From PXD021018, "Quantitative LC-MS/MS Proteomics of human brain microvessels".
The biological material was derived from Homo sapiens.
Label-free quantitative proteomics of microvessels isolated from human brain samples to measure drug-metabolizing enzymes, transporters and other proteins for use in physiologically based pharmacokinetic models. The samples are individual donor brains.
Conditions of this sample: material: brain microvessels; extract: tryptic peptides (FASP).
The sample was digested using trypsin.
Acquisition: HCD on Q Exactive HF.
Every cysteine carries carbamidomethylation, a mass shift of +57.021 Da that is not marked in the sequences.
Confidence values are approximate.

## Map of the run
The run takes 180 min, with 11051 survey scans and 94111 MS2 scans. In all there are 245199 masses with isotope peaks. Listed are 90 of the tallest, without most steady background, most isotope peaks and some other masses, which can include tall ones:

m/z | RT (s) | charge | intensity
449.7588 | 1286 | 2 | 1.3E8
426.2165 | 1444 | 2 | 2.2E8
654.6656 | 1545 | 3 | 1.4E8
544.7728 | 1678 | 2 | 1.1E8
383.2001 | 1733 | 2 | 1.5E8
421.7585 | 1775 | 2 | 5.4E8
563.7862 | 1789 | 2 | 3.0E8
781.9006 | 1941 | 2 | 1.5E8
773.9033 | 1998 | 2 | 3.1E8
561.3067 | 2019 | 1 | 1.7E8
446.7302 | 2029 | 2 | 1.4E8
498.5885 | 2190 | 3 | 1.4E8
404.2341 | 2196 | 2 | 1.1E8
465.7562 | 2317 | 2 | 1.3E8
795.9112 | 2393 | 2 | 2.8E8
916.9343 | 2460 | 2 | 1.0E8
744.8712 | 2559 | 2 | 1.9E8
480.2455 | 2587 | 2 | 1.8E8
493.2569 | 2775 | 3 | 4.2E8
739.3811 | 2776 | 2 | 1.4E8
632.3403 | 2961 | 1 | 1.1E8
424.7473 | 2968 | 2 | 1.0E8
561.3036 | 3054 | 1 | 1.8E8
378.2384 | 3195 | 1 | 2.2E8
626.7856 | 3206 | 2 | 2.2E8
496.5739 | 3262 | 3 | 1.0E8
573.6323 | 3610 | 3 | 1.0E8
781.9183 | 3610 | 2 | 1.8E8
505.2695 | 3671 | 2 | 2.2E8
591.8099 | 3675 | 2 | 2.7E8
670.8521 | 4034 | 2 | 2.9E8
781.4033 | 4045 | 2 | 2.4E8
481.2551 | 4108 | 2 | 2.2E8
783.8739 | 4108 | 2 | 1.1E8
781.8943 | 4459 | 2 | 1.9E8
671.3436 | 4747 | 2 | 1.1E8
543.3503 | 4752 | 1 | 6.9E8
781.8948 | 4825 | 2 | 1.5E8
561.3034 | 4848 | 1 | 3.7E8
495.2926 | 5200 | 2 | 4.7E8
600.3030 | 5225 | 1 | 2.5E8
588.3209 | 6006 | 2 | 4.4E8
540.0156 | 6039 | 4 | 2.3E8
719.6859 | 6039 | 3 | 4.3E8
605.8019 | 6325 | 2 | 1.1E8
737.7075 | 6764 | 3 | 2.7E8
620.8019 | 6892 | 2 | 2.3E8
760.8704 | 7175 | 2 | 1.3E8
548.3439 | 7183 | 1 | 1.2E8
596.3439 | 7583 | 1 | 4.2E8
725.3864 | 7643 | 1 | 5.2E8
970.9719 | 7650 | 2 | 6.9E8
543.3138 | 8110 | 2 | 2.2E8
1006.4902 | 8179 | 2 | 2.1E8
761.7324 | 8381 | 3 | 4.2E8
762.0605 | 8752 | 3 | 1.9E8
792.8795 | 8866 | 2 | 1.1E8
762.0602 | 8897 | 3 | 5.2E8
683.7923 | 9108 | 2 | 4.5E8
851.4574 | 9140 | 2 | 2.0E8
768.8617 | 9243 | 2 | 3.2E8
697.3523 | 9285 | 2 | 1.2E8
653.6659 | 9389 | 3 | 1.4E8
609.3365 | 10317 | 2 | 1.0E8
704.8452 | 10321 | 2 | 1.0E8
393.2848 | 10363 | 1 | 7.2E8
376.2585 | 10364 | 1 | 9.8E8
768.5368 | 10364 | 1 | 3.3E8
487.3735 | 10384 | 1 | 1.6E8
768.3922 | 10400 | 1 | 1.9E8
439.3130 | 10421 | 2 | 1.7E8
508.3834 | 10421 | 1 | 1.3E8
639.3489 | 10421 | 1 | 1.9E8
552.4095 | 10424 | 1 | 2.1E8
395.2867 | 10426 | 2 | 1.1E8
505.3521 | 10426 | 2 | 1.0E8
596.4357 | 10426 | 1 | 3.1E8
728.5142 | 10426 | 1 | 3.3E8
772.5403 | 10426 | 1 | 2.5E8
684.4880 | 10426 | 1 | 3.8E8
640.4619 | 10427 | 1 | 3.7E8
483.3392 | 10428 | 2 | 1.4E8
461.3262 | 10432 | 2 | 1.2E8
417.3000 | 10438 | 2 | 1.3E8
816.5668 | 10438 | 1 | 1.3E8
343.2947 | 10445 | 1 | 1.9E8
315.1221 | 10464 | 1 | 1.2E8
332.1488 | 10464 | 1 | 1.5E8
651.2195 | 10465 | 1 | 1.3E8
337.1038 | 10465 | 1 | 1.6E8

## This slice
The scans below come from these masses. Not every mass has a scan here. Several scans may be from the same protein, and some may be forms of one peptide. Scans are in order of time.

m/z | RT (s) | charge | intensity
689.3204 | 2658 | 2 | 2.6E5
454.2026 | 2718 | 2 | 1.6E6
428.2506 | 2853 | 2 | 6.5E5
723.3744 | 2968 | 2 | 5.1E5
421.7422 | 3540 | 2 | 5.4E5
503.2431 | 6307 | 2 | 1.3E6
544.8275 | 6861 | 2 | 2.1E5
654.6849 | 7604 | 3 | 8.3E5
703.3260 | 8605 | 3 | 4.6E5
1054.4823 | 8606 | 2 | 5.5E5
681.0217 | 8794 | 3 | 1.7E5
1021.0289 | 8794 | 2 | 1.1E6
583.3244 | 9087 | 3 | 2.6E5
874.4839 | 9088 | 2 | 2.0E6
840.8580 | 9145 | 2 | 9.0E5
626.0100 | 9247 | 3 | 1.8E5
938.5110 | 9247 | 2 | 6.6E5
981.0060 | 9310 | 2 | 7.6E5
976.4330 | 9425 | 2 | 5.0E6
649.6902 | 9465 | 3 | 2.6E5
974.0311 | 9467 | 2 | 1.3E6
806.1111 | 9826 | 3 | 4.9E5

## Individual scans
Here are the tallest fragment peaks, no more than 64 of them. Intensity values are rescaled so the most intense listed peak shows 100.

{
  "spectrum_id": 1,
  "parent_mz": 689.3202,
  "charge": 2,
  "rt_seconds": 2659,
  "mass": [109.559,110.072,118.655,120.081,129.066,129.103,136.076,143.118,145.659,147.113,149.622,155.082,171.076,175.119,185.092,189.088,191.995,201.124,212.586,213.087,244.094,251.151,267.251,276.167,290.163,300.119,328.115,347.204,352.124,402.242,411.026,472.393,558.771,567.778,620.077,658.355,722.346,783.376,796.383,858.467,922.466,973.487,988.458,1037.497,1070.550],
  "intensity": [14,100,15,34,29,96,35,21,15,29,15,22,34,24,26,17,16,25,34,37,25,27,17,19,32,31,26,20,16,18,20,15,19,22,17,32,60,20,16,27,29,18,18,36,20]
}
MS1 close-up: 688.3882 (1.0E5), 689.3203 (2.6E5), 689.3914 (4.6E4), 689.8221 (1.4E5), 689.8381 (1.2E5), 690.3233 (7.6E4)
Suggested sequence: GADPDSIEM(+15.99)VATR
Confidence: 0.99
Fragment annotation: 129.066 b2 | 175.119 y1 | 244.094 b3 | 276.167 y2 | 300.119 internal-PDS | 328.115 internal-DPD | 347.204 y3 | 558.771 y10-H2O++ | 567.778 y10++ | 658.355 y6-CH4SO | 722.346 y6 | 858.467 y8-CH4SO | 922.466 y8 | 1037.497 y9 | 1070.550 y10-CH4SO

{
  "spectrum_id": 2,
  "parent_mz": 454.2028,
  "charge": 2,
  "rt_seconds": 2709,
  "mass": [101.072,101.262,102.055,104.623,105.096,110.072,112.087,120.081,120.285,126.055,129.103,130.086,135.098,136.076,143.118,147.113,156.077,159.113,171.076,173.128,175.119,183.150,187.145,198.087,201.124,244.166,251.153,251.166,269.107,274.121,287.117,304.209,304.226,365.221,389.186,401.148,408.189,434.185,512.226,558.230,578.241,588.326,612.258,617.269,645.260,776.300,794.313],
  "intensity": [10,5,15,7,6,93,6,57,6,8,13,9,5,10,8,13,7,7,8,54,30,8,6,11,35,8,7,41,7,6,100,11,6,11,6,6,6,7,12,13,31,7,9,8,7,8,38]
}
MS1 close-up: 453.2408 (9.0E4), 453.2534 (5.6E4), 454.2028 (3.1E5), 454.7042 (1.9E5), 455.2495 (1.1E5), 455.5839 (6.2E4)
Suggested sequence: LSESGFHM
Confidence: 0.98
Fragment annotation: 102.055 Imm-E | 110.072 Imm-H | 120.081 Imm-F | 173.128 a2 | 201.124 b2 | 269.107 y2-H2O | 287.117 y2 | 434.185 y3 | 578.241 y5 | 776.300 y7-H2O | 794.313 y7

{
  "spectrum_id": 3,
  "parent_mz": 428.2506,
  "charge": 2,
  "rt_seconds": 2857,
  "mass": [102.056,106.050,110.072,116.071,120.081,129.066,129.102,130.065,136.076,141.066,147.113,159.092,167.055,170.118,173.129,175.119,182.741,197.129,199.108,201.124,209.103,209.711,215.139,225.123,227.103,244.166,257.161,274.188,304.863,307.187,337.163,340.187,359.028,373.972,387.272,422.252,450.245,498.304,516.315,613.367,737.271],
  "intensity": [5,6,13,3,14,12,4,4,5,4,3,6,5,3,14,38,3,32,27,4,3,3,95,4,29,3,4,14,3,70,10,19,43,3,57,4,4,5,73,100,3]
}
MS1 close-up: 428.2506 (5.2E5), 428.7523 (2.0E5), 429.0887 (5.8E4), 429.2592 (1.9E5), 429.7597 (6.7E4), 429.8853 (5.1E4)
Suggested sequence: ELPELVR
Confidence: 0.99
Fragment annotation: 102.056 a1 | 175.119 y1 | 199.108 internal-PE-CO | 215.139 a2 | 225.123 b2-H2O | 227.103 internal-PE | 257.161 y2-NH3 | 274.188 y2 | 307.187 y5++ | 340.187 b3 | 387.272 y3 | 498.304 y4-H2O | 516.315 y4 | 613.367 y5

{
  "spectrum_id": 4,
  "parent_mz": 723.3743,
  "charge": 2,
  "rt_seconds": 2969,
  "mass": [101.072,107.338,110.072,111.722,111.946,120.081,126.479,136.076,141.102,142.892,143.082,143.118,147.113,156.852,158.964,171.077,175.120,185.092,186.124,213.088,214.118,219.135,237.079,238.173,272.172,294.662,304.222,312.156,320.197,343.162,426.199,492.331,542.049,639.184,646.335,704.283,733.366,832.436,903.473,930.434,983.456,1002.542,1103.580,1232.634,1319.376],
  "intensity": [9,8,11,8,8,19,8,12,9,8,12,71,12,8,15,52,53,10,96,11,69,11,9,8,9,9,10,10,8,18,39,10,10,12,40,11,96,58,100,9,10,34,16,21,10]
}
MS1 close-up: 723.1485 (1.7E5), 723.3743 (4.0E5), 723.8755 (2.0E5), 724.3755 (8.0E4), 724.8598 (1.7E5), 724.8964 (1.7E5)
Suggested sequence: NVETVAVSPTICR
Confidence: 0.99
Fragment annotation: 175.120 y1 | 185.092 internal-SP | 186.124 a2 | 214.118 b2 | 343.162 b3 | 426.199 b4-H2O | 646.335 y5 | 733.366 y6 | 832.436 y7 | 903.473 y8 | 1002.542 y9 | 1103.580 y10 | 1232.634 y11

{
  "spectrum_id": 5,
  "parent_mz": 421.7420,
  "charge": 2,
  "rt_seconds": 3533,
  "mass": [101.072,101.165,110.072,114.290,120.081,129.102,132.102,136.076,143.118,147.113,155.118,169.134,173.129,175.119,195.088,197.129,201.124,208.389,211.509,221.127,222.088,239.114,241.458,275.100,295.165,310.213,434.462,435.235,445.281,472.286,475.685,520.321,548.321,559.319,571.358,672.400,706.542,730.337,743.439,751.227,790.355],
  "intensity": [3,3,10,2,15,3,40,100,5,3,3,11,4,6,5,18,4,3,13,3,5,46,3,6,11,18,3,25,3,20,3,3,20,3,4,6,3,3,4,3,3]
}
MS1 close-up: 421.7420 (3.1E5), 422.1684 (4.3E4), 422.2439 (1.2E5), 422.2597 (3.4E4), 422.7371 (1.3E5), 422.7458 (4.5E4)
Suggested sequence: THPVLYL
Confidence: 0.90
Fragment annotation: 110.072 Imm-H | 132.102 y1 | 136.076 Imm-Y | 169.134 internal-PV-CO | 197.129 internal-PV | 239.114 b2 | 295.165 y2 | 310.213 internal-PVL | 435.235 b4 | 520.321 a5 | 548.321 b5

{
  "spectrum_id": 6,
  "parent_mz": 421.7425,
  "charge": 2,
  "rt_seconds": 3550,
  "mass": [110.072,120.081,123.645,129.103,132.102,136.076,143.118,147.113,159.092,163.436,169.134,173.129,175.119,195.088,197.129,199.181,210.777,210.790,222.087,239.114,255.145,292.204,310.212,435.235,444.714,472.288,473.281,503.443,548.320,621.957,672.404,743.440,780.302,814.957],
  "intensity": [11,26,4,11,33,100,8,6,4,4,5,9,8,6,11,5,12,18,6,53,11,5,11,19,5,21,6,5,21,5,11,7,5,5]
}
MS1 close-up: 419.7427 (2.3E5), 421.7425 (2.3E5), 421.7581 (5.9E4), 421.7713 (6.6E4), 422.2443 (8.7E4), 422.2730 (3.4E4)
Same precursor as scan 5 and at about the same time. The peaks in common include scan 5's b2, b4, b5 and y1.
Suggested sequence: THPVLYL
Confidence: 0.95
Fragment annotation: 110.072 Imm-H | 132.102 y1 | 136.076 Imm-Y | 169.134 internal-PV-CO | 197.129 internal-PV | 239.114 b2 | 310.212 internal-PVL | 435.235 b4 | 548.320 b5

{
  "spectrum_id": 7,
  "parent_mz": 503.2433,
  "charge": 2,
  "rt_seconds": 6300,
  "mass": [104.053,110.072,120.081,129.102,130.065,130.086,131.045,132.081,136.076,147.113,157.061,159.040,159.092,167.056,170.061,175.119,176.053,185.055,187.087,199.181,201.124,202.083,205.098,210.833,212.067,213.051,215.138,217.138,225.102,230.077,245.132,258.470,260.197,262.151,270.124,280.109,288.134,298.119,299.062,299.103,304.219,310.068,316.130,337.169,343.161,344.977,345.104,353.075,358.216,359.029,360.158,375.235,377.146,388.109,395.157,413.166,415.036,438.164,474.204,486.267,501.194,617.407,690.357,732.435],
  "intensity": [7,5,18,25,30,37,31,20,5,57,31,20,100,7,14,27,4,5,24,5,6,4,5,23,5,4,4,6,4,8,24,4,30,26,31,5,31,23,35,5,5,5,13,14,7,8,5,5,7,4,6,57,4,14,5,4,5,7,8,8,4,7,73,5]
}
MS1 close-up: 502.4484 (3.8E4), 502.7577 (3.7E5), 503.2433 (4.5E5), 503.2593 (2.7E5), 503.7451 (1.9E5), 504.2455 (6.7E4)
Suggested sequence: EWWELSR
Confidence: 0.85
Other candidates: other (0.15)
Fragment annotation: 159.092 Imm-W | 175.119 y1 | 262.151 y2 | 288.134 a2 | 298.119 b2-H2O | 316.130 b2 | 337.169 y5-NH3++ | 375.235 y3 | 486.267 y4-H2O | 690.357 y5

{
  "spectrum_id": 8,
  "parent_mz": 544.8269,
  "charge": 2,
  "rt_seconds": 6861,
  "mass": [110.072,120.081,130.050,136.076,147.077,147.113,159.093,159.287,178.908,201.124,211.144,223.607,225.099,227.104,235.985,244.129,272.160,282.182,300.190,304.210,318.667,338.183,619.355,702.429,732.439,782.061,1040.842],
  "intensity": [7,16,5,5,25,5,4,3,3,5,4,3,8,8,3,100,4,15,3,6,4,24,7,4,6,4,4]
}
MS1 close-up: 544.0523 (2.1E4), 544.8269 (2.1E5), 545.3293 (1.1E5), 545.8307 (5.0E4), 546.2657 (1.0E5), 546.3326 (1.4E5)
Suggested sequence: SHLPLALLPQ
Confidence: 0.99
Fragment annotation: 110.072 Imm-H | 130.050 y1-NH3 | 147.077 y1 | 211.144 internal-LP | 225.099 b2 | 227.104 y2-NH3 | 244.129 y2 | 282.182 internal-PLA | 338.183 b3 | 619.355 b6 | 732.439 b7

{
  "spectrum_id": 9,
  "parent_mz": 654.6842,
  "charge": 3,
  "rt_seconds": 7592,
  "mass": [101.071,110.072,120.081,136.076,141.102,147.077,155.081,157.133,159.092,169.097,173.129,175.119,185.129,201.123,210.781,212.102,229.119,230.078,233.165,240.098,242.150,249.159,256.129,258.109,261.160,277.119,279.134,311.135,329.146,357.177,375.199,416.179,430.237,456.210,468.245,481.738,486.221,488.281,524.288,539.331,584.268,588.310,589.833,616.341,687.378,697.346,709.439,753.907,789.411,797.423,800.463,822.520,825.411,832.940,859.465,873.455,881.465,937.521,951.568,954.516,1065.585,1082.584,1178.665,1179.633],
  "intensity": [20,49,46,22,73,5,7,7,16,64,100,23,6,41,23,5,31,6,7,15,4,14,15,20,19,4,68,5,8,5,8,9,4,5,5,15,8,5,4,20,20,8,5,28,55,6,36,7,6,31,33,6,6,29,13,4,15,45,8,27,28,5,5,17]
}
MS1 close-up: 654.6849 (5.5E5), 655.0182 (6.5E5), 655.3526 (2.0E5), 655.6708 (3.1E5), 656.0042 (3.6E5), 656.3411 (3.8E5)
Suggested sequence: SIPASAEQIQHLAGAIAER
Confidence: 0.99
Fragment annotation: 101.071 Imm-Q | 110.072 Imm-H | 141.102 internal-PA-CO | 157.133 internal-LA-CO | 169.097 internal-PA | 173.129 a2 | 175.119 y1 | 185.129 internal-LA | 201.123 b2 | 240.098 internal-EQ-H2O | 242.150 internal-QI | 256.129 internal-PAS | 258.109 internal-EQ | 311.135 internal-AEQ-H2O | 329.146 internal-AEQ | 375.199 y3 | 416.179 internal-SAEQ | 456.210 internal-PASAE | 488.281 y4 | 524.288 y10-H2O++ | 584.268 internal-PASAEQ | 589.833 y11++ | 616.341 y6 | 687.378 y7 | 753.907 y14++ | 797.423 y15++ | 800.463 y8 | 832.940 y16++ | 881.465 y17++ | 937.521 y9 | 1065.585 y10 | 1178.665 y11

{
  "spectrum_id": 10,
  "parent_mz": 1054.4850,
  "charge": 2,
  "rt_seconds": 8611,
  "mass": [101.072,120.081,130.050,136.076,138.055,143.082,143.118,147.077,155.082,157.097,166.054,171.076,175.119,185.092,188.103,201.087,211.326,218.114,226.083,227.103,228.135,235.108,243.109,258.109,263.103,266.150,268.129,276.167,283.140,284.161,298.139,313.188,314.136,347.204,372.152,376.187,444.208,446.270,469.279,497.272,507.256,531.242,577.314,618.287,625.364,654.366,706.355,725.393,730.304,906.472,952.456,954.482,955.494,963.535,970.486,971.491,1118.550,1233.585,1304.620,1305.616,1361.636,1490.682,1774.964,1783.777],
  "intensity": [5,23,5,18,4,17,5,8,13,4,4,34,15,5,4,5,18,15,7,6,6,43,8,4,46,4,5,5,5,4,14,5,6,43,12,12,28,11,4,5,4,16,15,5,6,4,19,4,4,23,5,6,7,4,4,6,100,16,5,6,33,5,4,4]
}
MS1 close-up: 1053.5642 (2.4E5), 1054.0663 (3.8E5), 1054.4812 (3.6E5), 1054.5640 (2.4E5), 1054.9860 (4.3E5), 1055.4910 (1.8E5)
Against scan 1, this peptide measures about 730.33 Da heavier. Recurring here: scan 1's y1, y2 and y3.
Suggested sequence: DFLNQEGADPDSIEMVATR
Confidence: 0.99
Fragment annotation: 101.072 Imm-Q | 120.081 Imm-F | 175.119 y1 | 228.135 internal-LN | 235.108 a2 | 243.109 internal-NQ | 258.109 internal-QE | 263.103 b2 | 276.167 y2 | 347.204 y3 | 372.152 internal-NQE | 376.187 b3 | 446.270 y4 | 577.314 y5 | 618.287 b5 | 706.355 y6 | 730.304 b6-NH3 | 906.472 y8 | 1118.550 y10 | 1233.585 y11 | 1304.620 y12 | 1305.616 y12 iso1 | 1361.636 y13 | 1490.682 y14

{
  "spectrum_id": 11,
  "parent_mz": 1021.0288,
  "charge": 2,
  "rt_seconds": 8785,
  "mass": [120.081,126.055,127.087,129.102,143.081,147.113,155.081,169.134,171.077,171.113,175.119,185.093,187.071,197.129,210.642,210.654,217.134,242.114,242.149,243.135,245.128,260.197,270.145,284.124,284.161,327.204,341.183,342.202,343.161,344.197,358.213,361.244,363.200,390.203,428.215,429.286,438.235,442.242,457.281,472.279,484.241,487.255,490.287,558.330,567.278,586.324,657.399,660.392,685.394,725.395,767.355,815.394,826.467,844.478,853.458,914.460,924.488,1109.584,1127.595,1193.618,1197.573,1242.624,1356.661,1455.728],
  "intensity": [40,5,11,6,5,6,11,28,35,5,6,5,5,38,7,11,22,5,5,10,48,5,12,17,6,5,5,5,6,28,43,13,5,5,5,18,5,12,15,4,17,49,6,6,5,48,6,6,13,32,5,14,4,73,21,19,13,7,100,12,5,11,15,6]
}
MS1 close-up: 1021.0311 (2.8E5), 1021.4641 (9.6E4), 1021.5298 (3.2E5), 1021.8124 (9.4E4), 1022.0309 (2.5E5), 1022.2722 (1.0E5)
Suggested sequence: VPFLEVNDPGEPSGLETLK
Confidence: 0.99
Fragment annotation: 120.081 Imm-F | 127.087 internal-PG-CO | 129.102 y1-H2O | 147.113 y1 | 155.081 internal-PG | 169.134 a2 | 171.113 internal-GL | 185.093 internal-PS | 187.071 internal-GE | 197.129 b2 | 217.134 internal-PF-CO | 242.114 internal-PSG | 243.135 internal-LE | 245.128 internal-PF | 260.197 y2 | 284.124 internal-PGE | 342.202 internal-LEV | 343.161 internal-EVN | 344.197 b3 | 358.213 internal-PFL | 361.244 y3 | 390.203 internal-FLE | 429.286 a4 | 457.281 b4 | 472.279 y4-H2O | 484.241 internal-PSGLE | 487.255 internal-PFLE | 490.287 y4 | 558.330 a5 | 586.324 b5 | 657.399 a6 | 660.392 y6 | 685.394 b6 | 826.467 y8-H2O | 844.478 y8 | 914.460 b8 | 1109.584 y11-H2O | 1127.595 y11 | 1197.573 b11 | 1242.624 y12 | 1356.661 y13 | 1455.728 y14

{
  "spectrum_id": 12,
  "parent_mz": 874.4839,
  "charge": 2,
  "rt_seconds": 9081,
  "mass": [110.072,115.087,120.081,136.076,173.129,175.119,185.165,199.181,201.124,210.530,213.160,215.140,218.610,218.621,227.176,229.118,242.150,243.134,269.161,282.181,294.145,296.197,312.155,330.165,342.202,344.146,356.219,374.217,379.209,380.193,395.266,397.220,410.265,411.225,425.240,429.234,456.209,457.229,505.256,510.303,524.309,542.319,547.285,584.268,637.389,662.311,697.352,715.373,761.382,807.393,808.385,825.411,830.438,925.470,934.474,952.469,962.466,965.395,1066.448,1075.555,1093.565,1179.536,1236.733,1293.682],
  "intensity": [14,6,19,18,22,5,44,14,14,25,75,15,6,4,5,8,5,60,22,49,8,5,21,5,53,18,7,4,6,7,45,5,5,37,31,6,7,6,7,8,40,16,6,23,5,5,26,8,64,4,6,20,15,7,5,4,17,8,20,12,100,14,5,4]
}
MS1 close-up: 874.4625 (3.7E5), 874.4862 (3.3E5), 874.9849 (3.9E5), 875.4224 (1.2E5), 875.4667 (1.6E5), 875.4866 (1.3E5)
Suggested sequence: VLELSIPASAEQIQHL
Confidence: 0.99
Fragment annotation: 110.072 Imm-H | 185.165 a2 | 213.160 b2 | 269.161 y2 | 282.181 internal-IPA | 312.155 internal-ELS-H2O | 330.165 internal-ELS | 342.202 b3 | 356.219 internal-LEL | 379.209 y3-H2O | 380.193 y3-NH3 | 397.220 y3 | 456.209 internal-PASAE | 510.303 y4 | 524.309 b5-H2O | 542.319 b5 | 547.285 y10++ | 584.268 internal-PASAEQ | 637.389 b6-H2O | 925.470 y8 | 1075.555 y10-H2O | 1093.565 y10 | 1293.682 y12

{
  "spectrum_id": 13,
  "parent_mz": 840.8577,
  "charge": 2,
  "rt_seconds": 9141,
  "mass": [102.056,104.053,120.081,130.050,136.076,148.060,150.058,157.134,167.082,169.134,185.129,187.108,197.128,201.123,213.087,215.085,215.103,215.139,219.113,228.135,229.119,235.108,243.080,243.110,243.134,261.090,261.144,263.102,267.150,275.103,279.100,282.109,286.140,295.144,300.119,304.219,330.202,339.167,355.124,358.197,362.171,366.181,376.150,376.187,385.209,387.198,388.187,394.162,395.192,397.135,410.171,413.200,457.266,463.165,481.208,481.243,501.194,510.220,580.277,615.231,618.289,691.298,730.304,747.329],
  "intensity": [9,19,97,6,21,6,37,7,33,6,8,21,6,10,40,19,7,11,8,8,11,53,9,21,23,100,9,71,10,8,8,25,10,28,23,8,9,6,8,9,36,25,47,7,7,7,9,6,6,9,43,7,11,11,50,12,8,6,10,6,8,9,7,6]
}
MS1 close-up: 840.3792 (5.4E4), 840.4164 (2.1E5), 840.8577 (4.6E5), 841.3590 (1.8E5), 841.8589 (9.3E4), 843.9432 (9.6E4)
Relative to scan 10, this peptide measures about 427.25 Da lighter. Recurring here: scan 10's b2, b3 and b5. Shifted by that mass: scan 10's y5 to 150.058 (y1 here), y6 to 279.100 (y2 here), y10 to 691.298 (y6 here).
Suggested sequence: DFLNQEGADPDSIEM
Confidence: 0.99
Fragment annotation: 102.056 Imm-E | 104.053 Imm-M | 120.081 Imm-F | 150.058 y1 | 235.108 a2 | 261.090 y2-H2O | 263.102 b2 | 279.100 y2 | 282.109 internal-PDS-H2O | 300.119 internal-PDS | 376.187 b3 | 413.200 internal-PDSI | 618.289 b5 | 691.298 y6 | 730.304 b6-NH3 | 747.329 b6

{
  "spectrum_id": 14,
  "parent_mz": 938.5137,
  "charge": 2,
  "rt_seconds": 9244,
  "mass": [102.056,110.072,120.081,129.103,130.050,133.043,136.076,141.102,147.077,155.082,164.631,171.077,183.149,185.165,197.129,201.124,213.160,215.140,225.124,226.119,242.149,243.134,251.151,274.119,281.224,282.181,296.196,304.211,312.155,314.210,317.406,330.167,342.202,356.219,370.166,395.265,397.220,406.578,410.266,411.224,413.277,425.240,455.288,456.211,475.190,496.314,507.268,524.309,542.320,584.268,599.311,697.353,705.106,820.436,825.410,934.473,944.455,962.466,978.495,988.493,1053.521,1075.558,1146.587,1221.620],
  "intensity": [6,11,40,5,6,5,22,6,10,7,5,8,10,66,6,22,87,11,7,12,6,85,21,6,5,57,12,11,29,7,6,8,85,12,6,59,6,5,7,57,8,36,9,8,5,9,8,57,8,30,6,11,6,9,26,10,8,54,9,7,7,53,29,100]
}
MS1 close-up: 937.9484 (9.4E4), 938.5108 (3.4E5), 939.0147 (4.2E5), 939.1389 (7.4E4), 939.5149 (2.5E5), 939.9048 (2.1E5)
Compared with scan 12, the neutral mass is about 128.06 Da heavier. Shared peaks include scan 12's b2, b3 and b5. Shifted by that mass: scan 12's y2 to 397.220 (y4 here), y8 to 1053.521 (y10 here), y10 to 1221.620 (y12 here).
Suggested sequence: VLELSIPASAEQIQHLAG
Confidence: 0.85
Other candidates: other (0.15)
Fragment annotation: 102.056 Imm-E | 110.072 Imm-H | 147.077 y2 | 185.165 a2 | 213.160 b2 | 242.149 y3-H2O | 282.181 internal-IPA | 312.155 internal-ELS-H2O | 314.210 a3 | 330.167 internal-ELS | 342.202 b3 | 356.219 internal-LEL | 397.220 y4 | 455.288 b4 | 456.211 internal-PASAE | 507.268 internal-QIQH | 524.309 b5-H2O | 542.320 b5 | 584.268 internal-PASAEQ | 1053.521 y10 | 1221.620 y12

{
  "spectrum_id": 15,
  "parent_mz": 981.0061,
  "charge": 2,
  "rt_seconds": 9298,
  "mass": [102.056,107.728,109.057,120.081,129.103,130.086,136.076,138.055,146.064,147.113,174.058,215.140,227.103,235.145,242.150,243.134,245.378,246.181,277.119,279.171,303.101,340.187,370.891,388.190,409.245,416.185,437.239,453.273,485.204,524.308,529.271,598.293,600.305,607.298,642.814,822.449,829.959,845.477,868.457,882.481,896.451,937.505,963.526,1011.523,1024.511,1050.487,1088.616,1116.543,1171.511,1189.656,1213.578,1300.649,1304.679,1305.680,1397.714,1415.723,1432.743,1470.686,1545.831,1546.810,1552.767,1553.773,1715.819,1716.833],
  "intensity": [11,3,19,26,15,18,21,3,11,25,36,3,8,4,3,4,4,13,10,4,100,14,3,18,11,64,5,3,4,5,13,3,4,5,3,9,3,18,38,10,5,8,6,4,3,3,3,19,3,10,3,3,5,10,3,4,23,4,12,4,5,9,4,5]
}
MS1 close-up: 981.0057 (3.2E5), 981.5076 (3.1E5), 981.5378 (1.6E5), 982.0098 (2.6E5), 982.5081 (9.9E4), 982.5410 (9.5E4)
Suggested sequence: (+42.01)-MELIQDTSRPPLEYVK
Confidence: 0.99
Fragment annotation: 102.056 Imm-E | 129.103 y1-H2O | 130.086 y1-NH3 | 136.076 Imm-Y | 146.064 a1 | 147.113 y1 | 174.058 b1 | 215.140 internal-EL-CO | 242.150 internal-IQ | 243.134 internal-EL | 246.181 y2 | 303.101 b2 | 340.187 internal-PLE | 388.190 a3 | 409.245 y3 | 416.185 b3 | 437.239 internal-PPLE | 529.271 b4 | 598.293 b10-H2O++ | 600.305 internal-PPLEY | 607.298 b10++ | 829.959 y14++ | 845.477 y7 | 1088.616 y9 | 1116.543 b9 | 1189.656 y10 | 1213.578 b10 | 1304.679 y11 | 1415.723 y12-NH3 | 1432.743 y12 | 1545.831 y13 | 1552.767 b13 | 1553.773 b13 iso1 | 1715.819 b14 | 1716.833 b14 iso1

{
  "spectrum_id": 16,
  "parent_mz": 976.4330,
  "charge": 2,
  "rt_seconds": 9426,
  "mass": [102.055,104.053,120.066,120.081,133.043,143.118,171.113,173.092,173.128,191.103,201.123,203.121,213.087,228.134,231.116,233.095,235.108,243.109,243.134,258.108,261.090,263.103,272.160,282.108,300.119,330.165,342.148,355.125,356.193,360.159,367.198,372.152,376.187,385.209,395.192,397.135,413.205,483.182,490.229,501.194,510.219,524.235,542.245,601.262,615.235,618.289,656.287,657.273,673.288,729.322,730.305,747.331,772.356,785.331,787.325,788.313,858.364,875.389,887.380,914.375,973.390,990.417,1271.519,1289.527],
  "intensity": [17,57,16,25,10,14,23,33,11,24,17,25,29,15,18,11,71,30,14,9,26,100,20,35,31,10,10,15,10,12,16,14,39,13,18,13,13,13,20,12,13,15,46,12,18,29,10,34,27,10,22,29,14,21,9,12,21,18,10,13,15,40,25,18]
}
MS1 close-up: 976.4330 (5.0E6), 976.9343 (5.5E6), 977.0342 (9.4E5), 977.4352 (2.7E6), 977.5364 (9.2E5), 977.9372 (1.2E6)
Relative to scan 10, this peptide measures about 156.10 Da lighter. Shared peaks include that scan's b2, b3 and b5. Shifted by that mass: scan 10's y2 to 120.066 (y1 here), y3 to 191.103 (y2 here).
Suggested sequence: DFLNQEGADPDSIEMVAT
Confidence: 0.99
Fragment annotation: 102.055 y1-H2O | 104.053 Imm-M | 120.066 y1 | 120.081 Imm-F | 143.118 internal-VA-CO | 171.113 internal-VA | 173.092 y2-H2O | 173.128 internal-SI-CO | 191.103 y2 | 201.123 internal-SI | 203.121 internal-MV-CO | 213.087 internal-DP | 228.134 internal-LN | 231.116 internal-MV | 233.095 internal-EM-CO | 235.108 a2 | 243.109 internal-NQ | 243.134 internal-IE | 258.108 internal-QE | 261.090 internal-EM | 263.103 b2 | 272.160 y3-H2O | 282.108 internal-PDS-H2O | 300.119 internal-PDS | 330.165 internal-SIE | 342.148 internal-EMV-H2O | 356.193 internal-LNQ | 360.159 internal-EMV | 372.152 internal-NQE | 376.187 b3 | 413.205 internal-PDSI | 490.229 b4 | 542.245 internal-PDSIE | 601.262 b5-NH3 | 618.289 b5 | 673.288 internal-PDSIEM | 729.322 b6-H2O | 730.305 b6-NH3 | 747.331 b6 | 787.325 b7-NH3 | 858.364 b8-NH3 | 875.389 b8 | 973.390 b9-NH3 | 990.417 b9 | 1271.519 b12-H2O | 1289.527 b12

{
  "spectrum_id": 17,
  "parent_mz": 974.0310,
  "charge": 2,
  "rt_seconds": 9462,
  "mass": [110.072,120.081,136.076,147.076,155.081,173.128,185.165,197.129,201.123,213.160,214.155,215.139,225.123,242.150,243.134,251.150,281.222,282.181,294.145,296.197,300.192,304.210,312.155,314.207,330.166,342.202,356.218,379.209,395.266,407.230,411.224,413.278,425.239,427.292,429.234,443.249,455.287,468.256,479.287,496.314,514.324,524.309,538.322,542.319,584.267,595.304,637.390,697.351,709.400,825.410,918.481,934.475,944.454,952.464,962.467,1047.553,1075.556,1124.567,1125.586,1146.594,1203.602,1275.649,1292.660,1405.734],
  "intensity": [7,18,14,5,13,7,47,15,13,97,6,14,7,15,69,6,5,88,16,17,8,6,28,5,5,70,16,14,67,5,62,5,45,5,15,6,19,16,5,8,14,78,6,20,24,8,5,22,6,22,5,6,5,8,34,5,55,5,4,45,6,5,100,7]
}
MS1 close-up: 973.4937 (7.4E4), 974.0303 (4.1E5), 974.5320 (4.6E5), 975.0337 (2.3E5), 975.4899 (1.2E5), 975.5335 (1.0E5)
Relative to scan 14, this peptide measures about 71.03 Da heavier. The peaks in common include scan 14's b2, b3, b4 and b5. Shifted by that mass: scan 14's y4 to 468.256 (y5 here), y10 to 1124.567 (y11 here), y12 to 1292.660 (y13 here).
Suggested sequence: VLELSIPASAEQIQHLAGA
Confidence: 0.99
Fragment annotation: 110.072 Imm-H | 147.076 y2 | 185.165 a2 | 213.160 b2 | 242.150 internal-LAG | 282.181 internal-IPA | 312.155 internal-ELS-H2O | 314.207 a3 | 330.166 internal-ELS | 342.202 b3 | 356.218 internal-LEL | 379.209 internal-IQH | 427.292 a4 | 443.249 internal-LELS | 455.287 b4 | 468.256 y5 | 514.324 a5 | 524.309 b5-H2O | 542.319 b5 | 584.267 internal-PASAEQ | 637.390 b6-H2O | 709.400 y7 | 1124.567 y11 | 1292.660 y13 | 1405.734 y14

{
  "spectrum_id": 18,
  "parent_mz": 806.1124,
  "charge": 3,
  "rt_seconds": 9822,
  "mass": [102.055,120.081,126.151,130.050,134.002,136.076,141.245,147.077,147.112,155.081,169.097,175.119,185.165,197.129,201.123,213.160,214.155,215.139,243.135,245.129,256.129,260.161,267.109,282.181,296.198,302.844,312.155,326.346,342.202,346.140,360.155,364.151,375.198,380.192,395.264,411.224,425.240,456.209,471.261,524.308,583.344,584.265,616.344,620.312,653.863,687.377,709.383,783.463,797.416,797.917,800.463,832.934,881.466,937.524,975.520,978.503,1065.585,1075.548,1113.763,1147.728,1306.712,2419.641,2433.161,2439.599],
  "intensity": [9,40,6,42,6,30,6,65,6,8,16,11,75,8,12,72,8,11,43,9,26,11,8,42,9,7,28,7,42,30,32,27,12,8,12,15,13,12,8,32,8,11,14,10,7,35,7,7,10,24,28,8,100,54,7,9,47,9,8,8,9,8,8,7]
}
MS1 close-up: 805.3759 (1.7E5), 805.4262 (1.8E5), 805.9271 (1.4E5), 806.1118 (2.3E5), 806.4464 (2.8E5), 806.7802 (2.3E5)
Against scan 9, this peptide measures about 454.28 Da heavier. Recurring here: scan 9's y6, y7, y8, y9, y10, y15++, y16++ and y17++.
Suggested sequence: VLELSIPASAEQIQHLAGAIAER
Confidence: 0.99
Fragment annotation: 102.055 Imm-E | 169.097 internal-PA | 175.119 y1 | 185.165 a2 | 201.123 internal-LS | 213.160 b2 | 215.139 internal-LE-CO | 243.135 internal-LE | 256.129 internal-PAS | 282.181 internal-IPA | 342.202 b3 | 375.198 y3 | 456.209 internal-PASAE | 471.261 y4-NH3 | 524.308 b5-H2O | 584.265 internal-PASAEQ | 616.344 y6 | 653.863 y12++ | 687.377 y7 | 709.383 y13-H2O++ | 797.416 y15++ | 800.463 y8 | 832.934 y16++ | 881.466 y17++ | 937.524 y9 | 1065.585 y10 | 1306.712 y12

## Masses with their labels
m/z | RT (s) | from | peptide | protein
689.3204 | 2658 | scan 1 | GADPDSIEM(+15.99)VATR | LAMB2
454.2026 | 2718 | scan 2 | LSESGFHM | KCTD12
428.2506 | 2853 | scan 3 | ELPELVR | KCTD12
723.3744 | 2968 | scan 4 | NVETVAVSPTICR | NDUFV1
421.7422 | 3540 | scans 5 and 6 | THPVLYL | SULT1A3 (or a close relative)
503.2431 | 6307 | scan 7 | EWWELSR | SULT1A3 (or a close relative)
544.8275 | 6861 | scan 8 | SHLPLALLPQ | SULT1A3
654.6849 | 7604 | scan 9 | SIPASAEQIQHLAGAIAER | LAMB2
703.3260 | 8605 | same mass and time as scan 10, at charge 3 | DFLNQEGADPDSIEMVATR | LAMB2
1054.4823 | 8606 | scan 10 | DFLNQEGADPDSIEMVATR | LAMB2
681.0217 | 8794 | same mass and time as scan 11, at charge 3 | VPFLEVNDPGEPSGLETLK | SULT1A3
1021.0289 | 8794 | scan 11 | VPFLEVNDPGEPSGLETLK | SULT1A3
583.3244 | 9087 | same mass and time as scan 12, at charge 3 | VLELSIPASAEQIQHL | LAMB2
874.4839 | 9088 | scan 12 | VLELSIPASAEQIQHL | LAMB2
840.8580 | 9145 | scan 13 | DFLNQEGADPDSIEM | LAMB2
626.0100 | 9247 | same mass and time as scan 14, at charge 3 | VLELSIPASAEQIQHLAG | LAMB2
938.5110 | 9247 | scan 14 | VLELSIPASAEQIQHLAG | LAMB2
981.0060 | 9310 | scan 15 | (+42.01)-MELIQDTSRPPLEYVK | SULT1A3 (or a close relative)
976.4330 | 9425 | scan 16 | DFLNQEGADPDSIEMVAT | LAMB2
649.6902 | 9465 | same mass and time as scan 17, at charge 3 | VLELSIPASAEQIQHLAGA | LAMB2
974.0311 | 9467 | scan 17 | VLELSIPASAEQIQHLAGA | LAMB2
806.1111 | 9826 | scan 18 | VLELSIPASAEQIQHLAGAIAER | LAMB2

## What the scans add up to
- Scans 1, 9, 10, 12, 13, 14, 16, 17 and 18: 9 peptides of Laminin subunit beta-2 (LAMB2, P55268). These scans cover residues 1521-1562 of its 1798 residues.
- Scans 2 and 3: 2 peptides of BTB/POZ domain-containing protein KCTD12 (KCTD12, Q96CX2). These scans cover residues 121-127 and 284-291 of its 325 residues.
- Scans 5, 6, 7, 8, 11 and 15: 5 peptides of Sulfotransferase 1A3 (SULT1A3, P0DMM9). These scans cover residues 1-16, 79-97, 107-116 and 178-191 of its 295 residues. 3 of the peptides could also come from a close relative.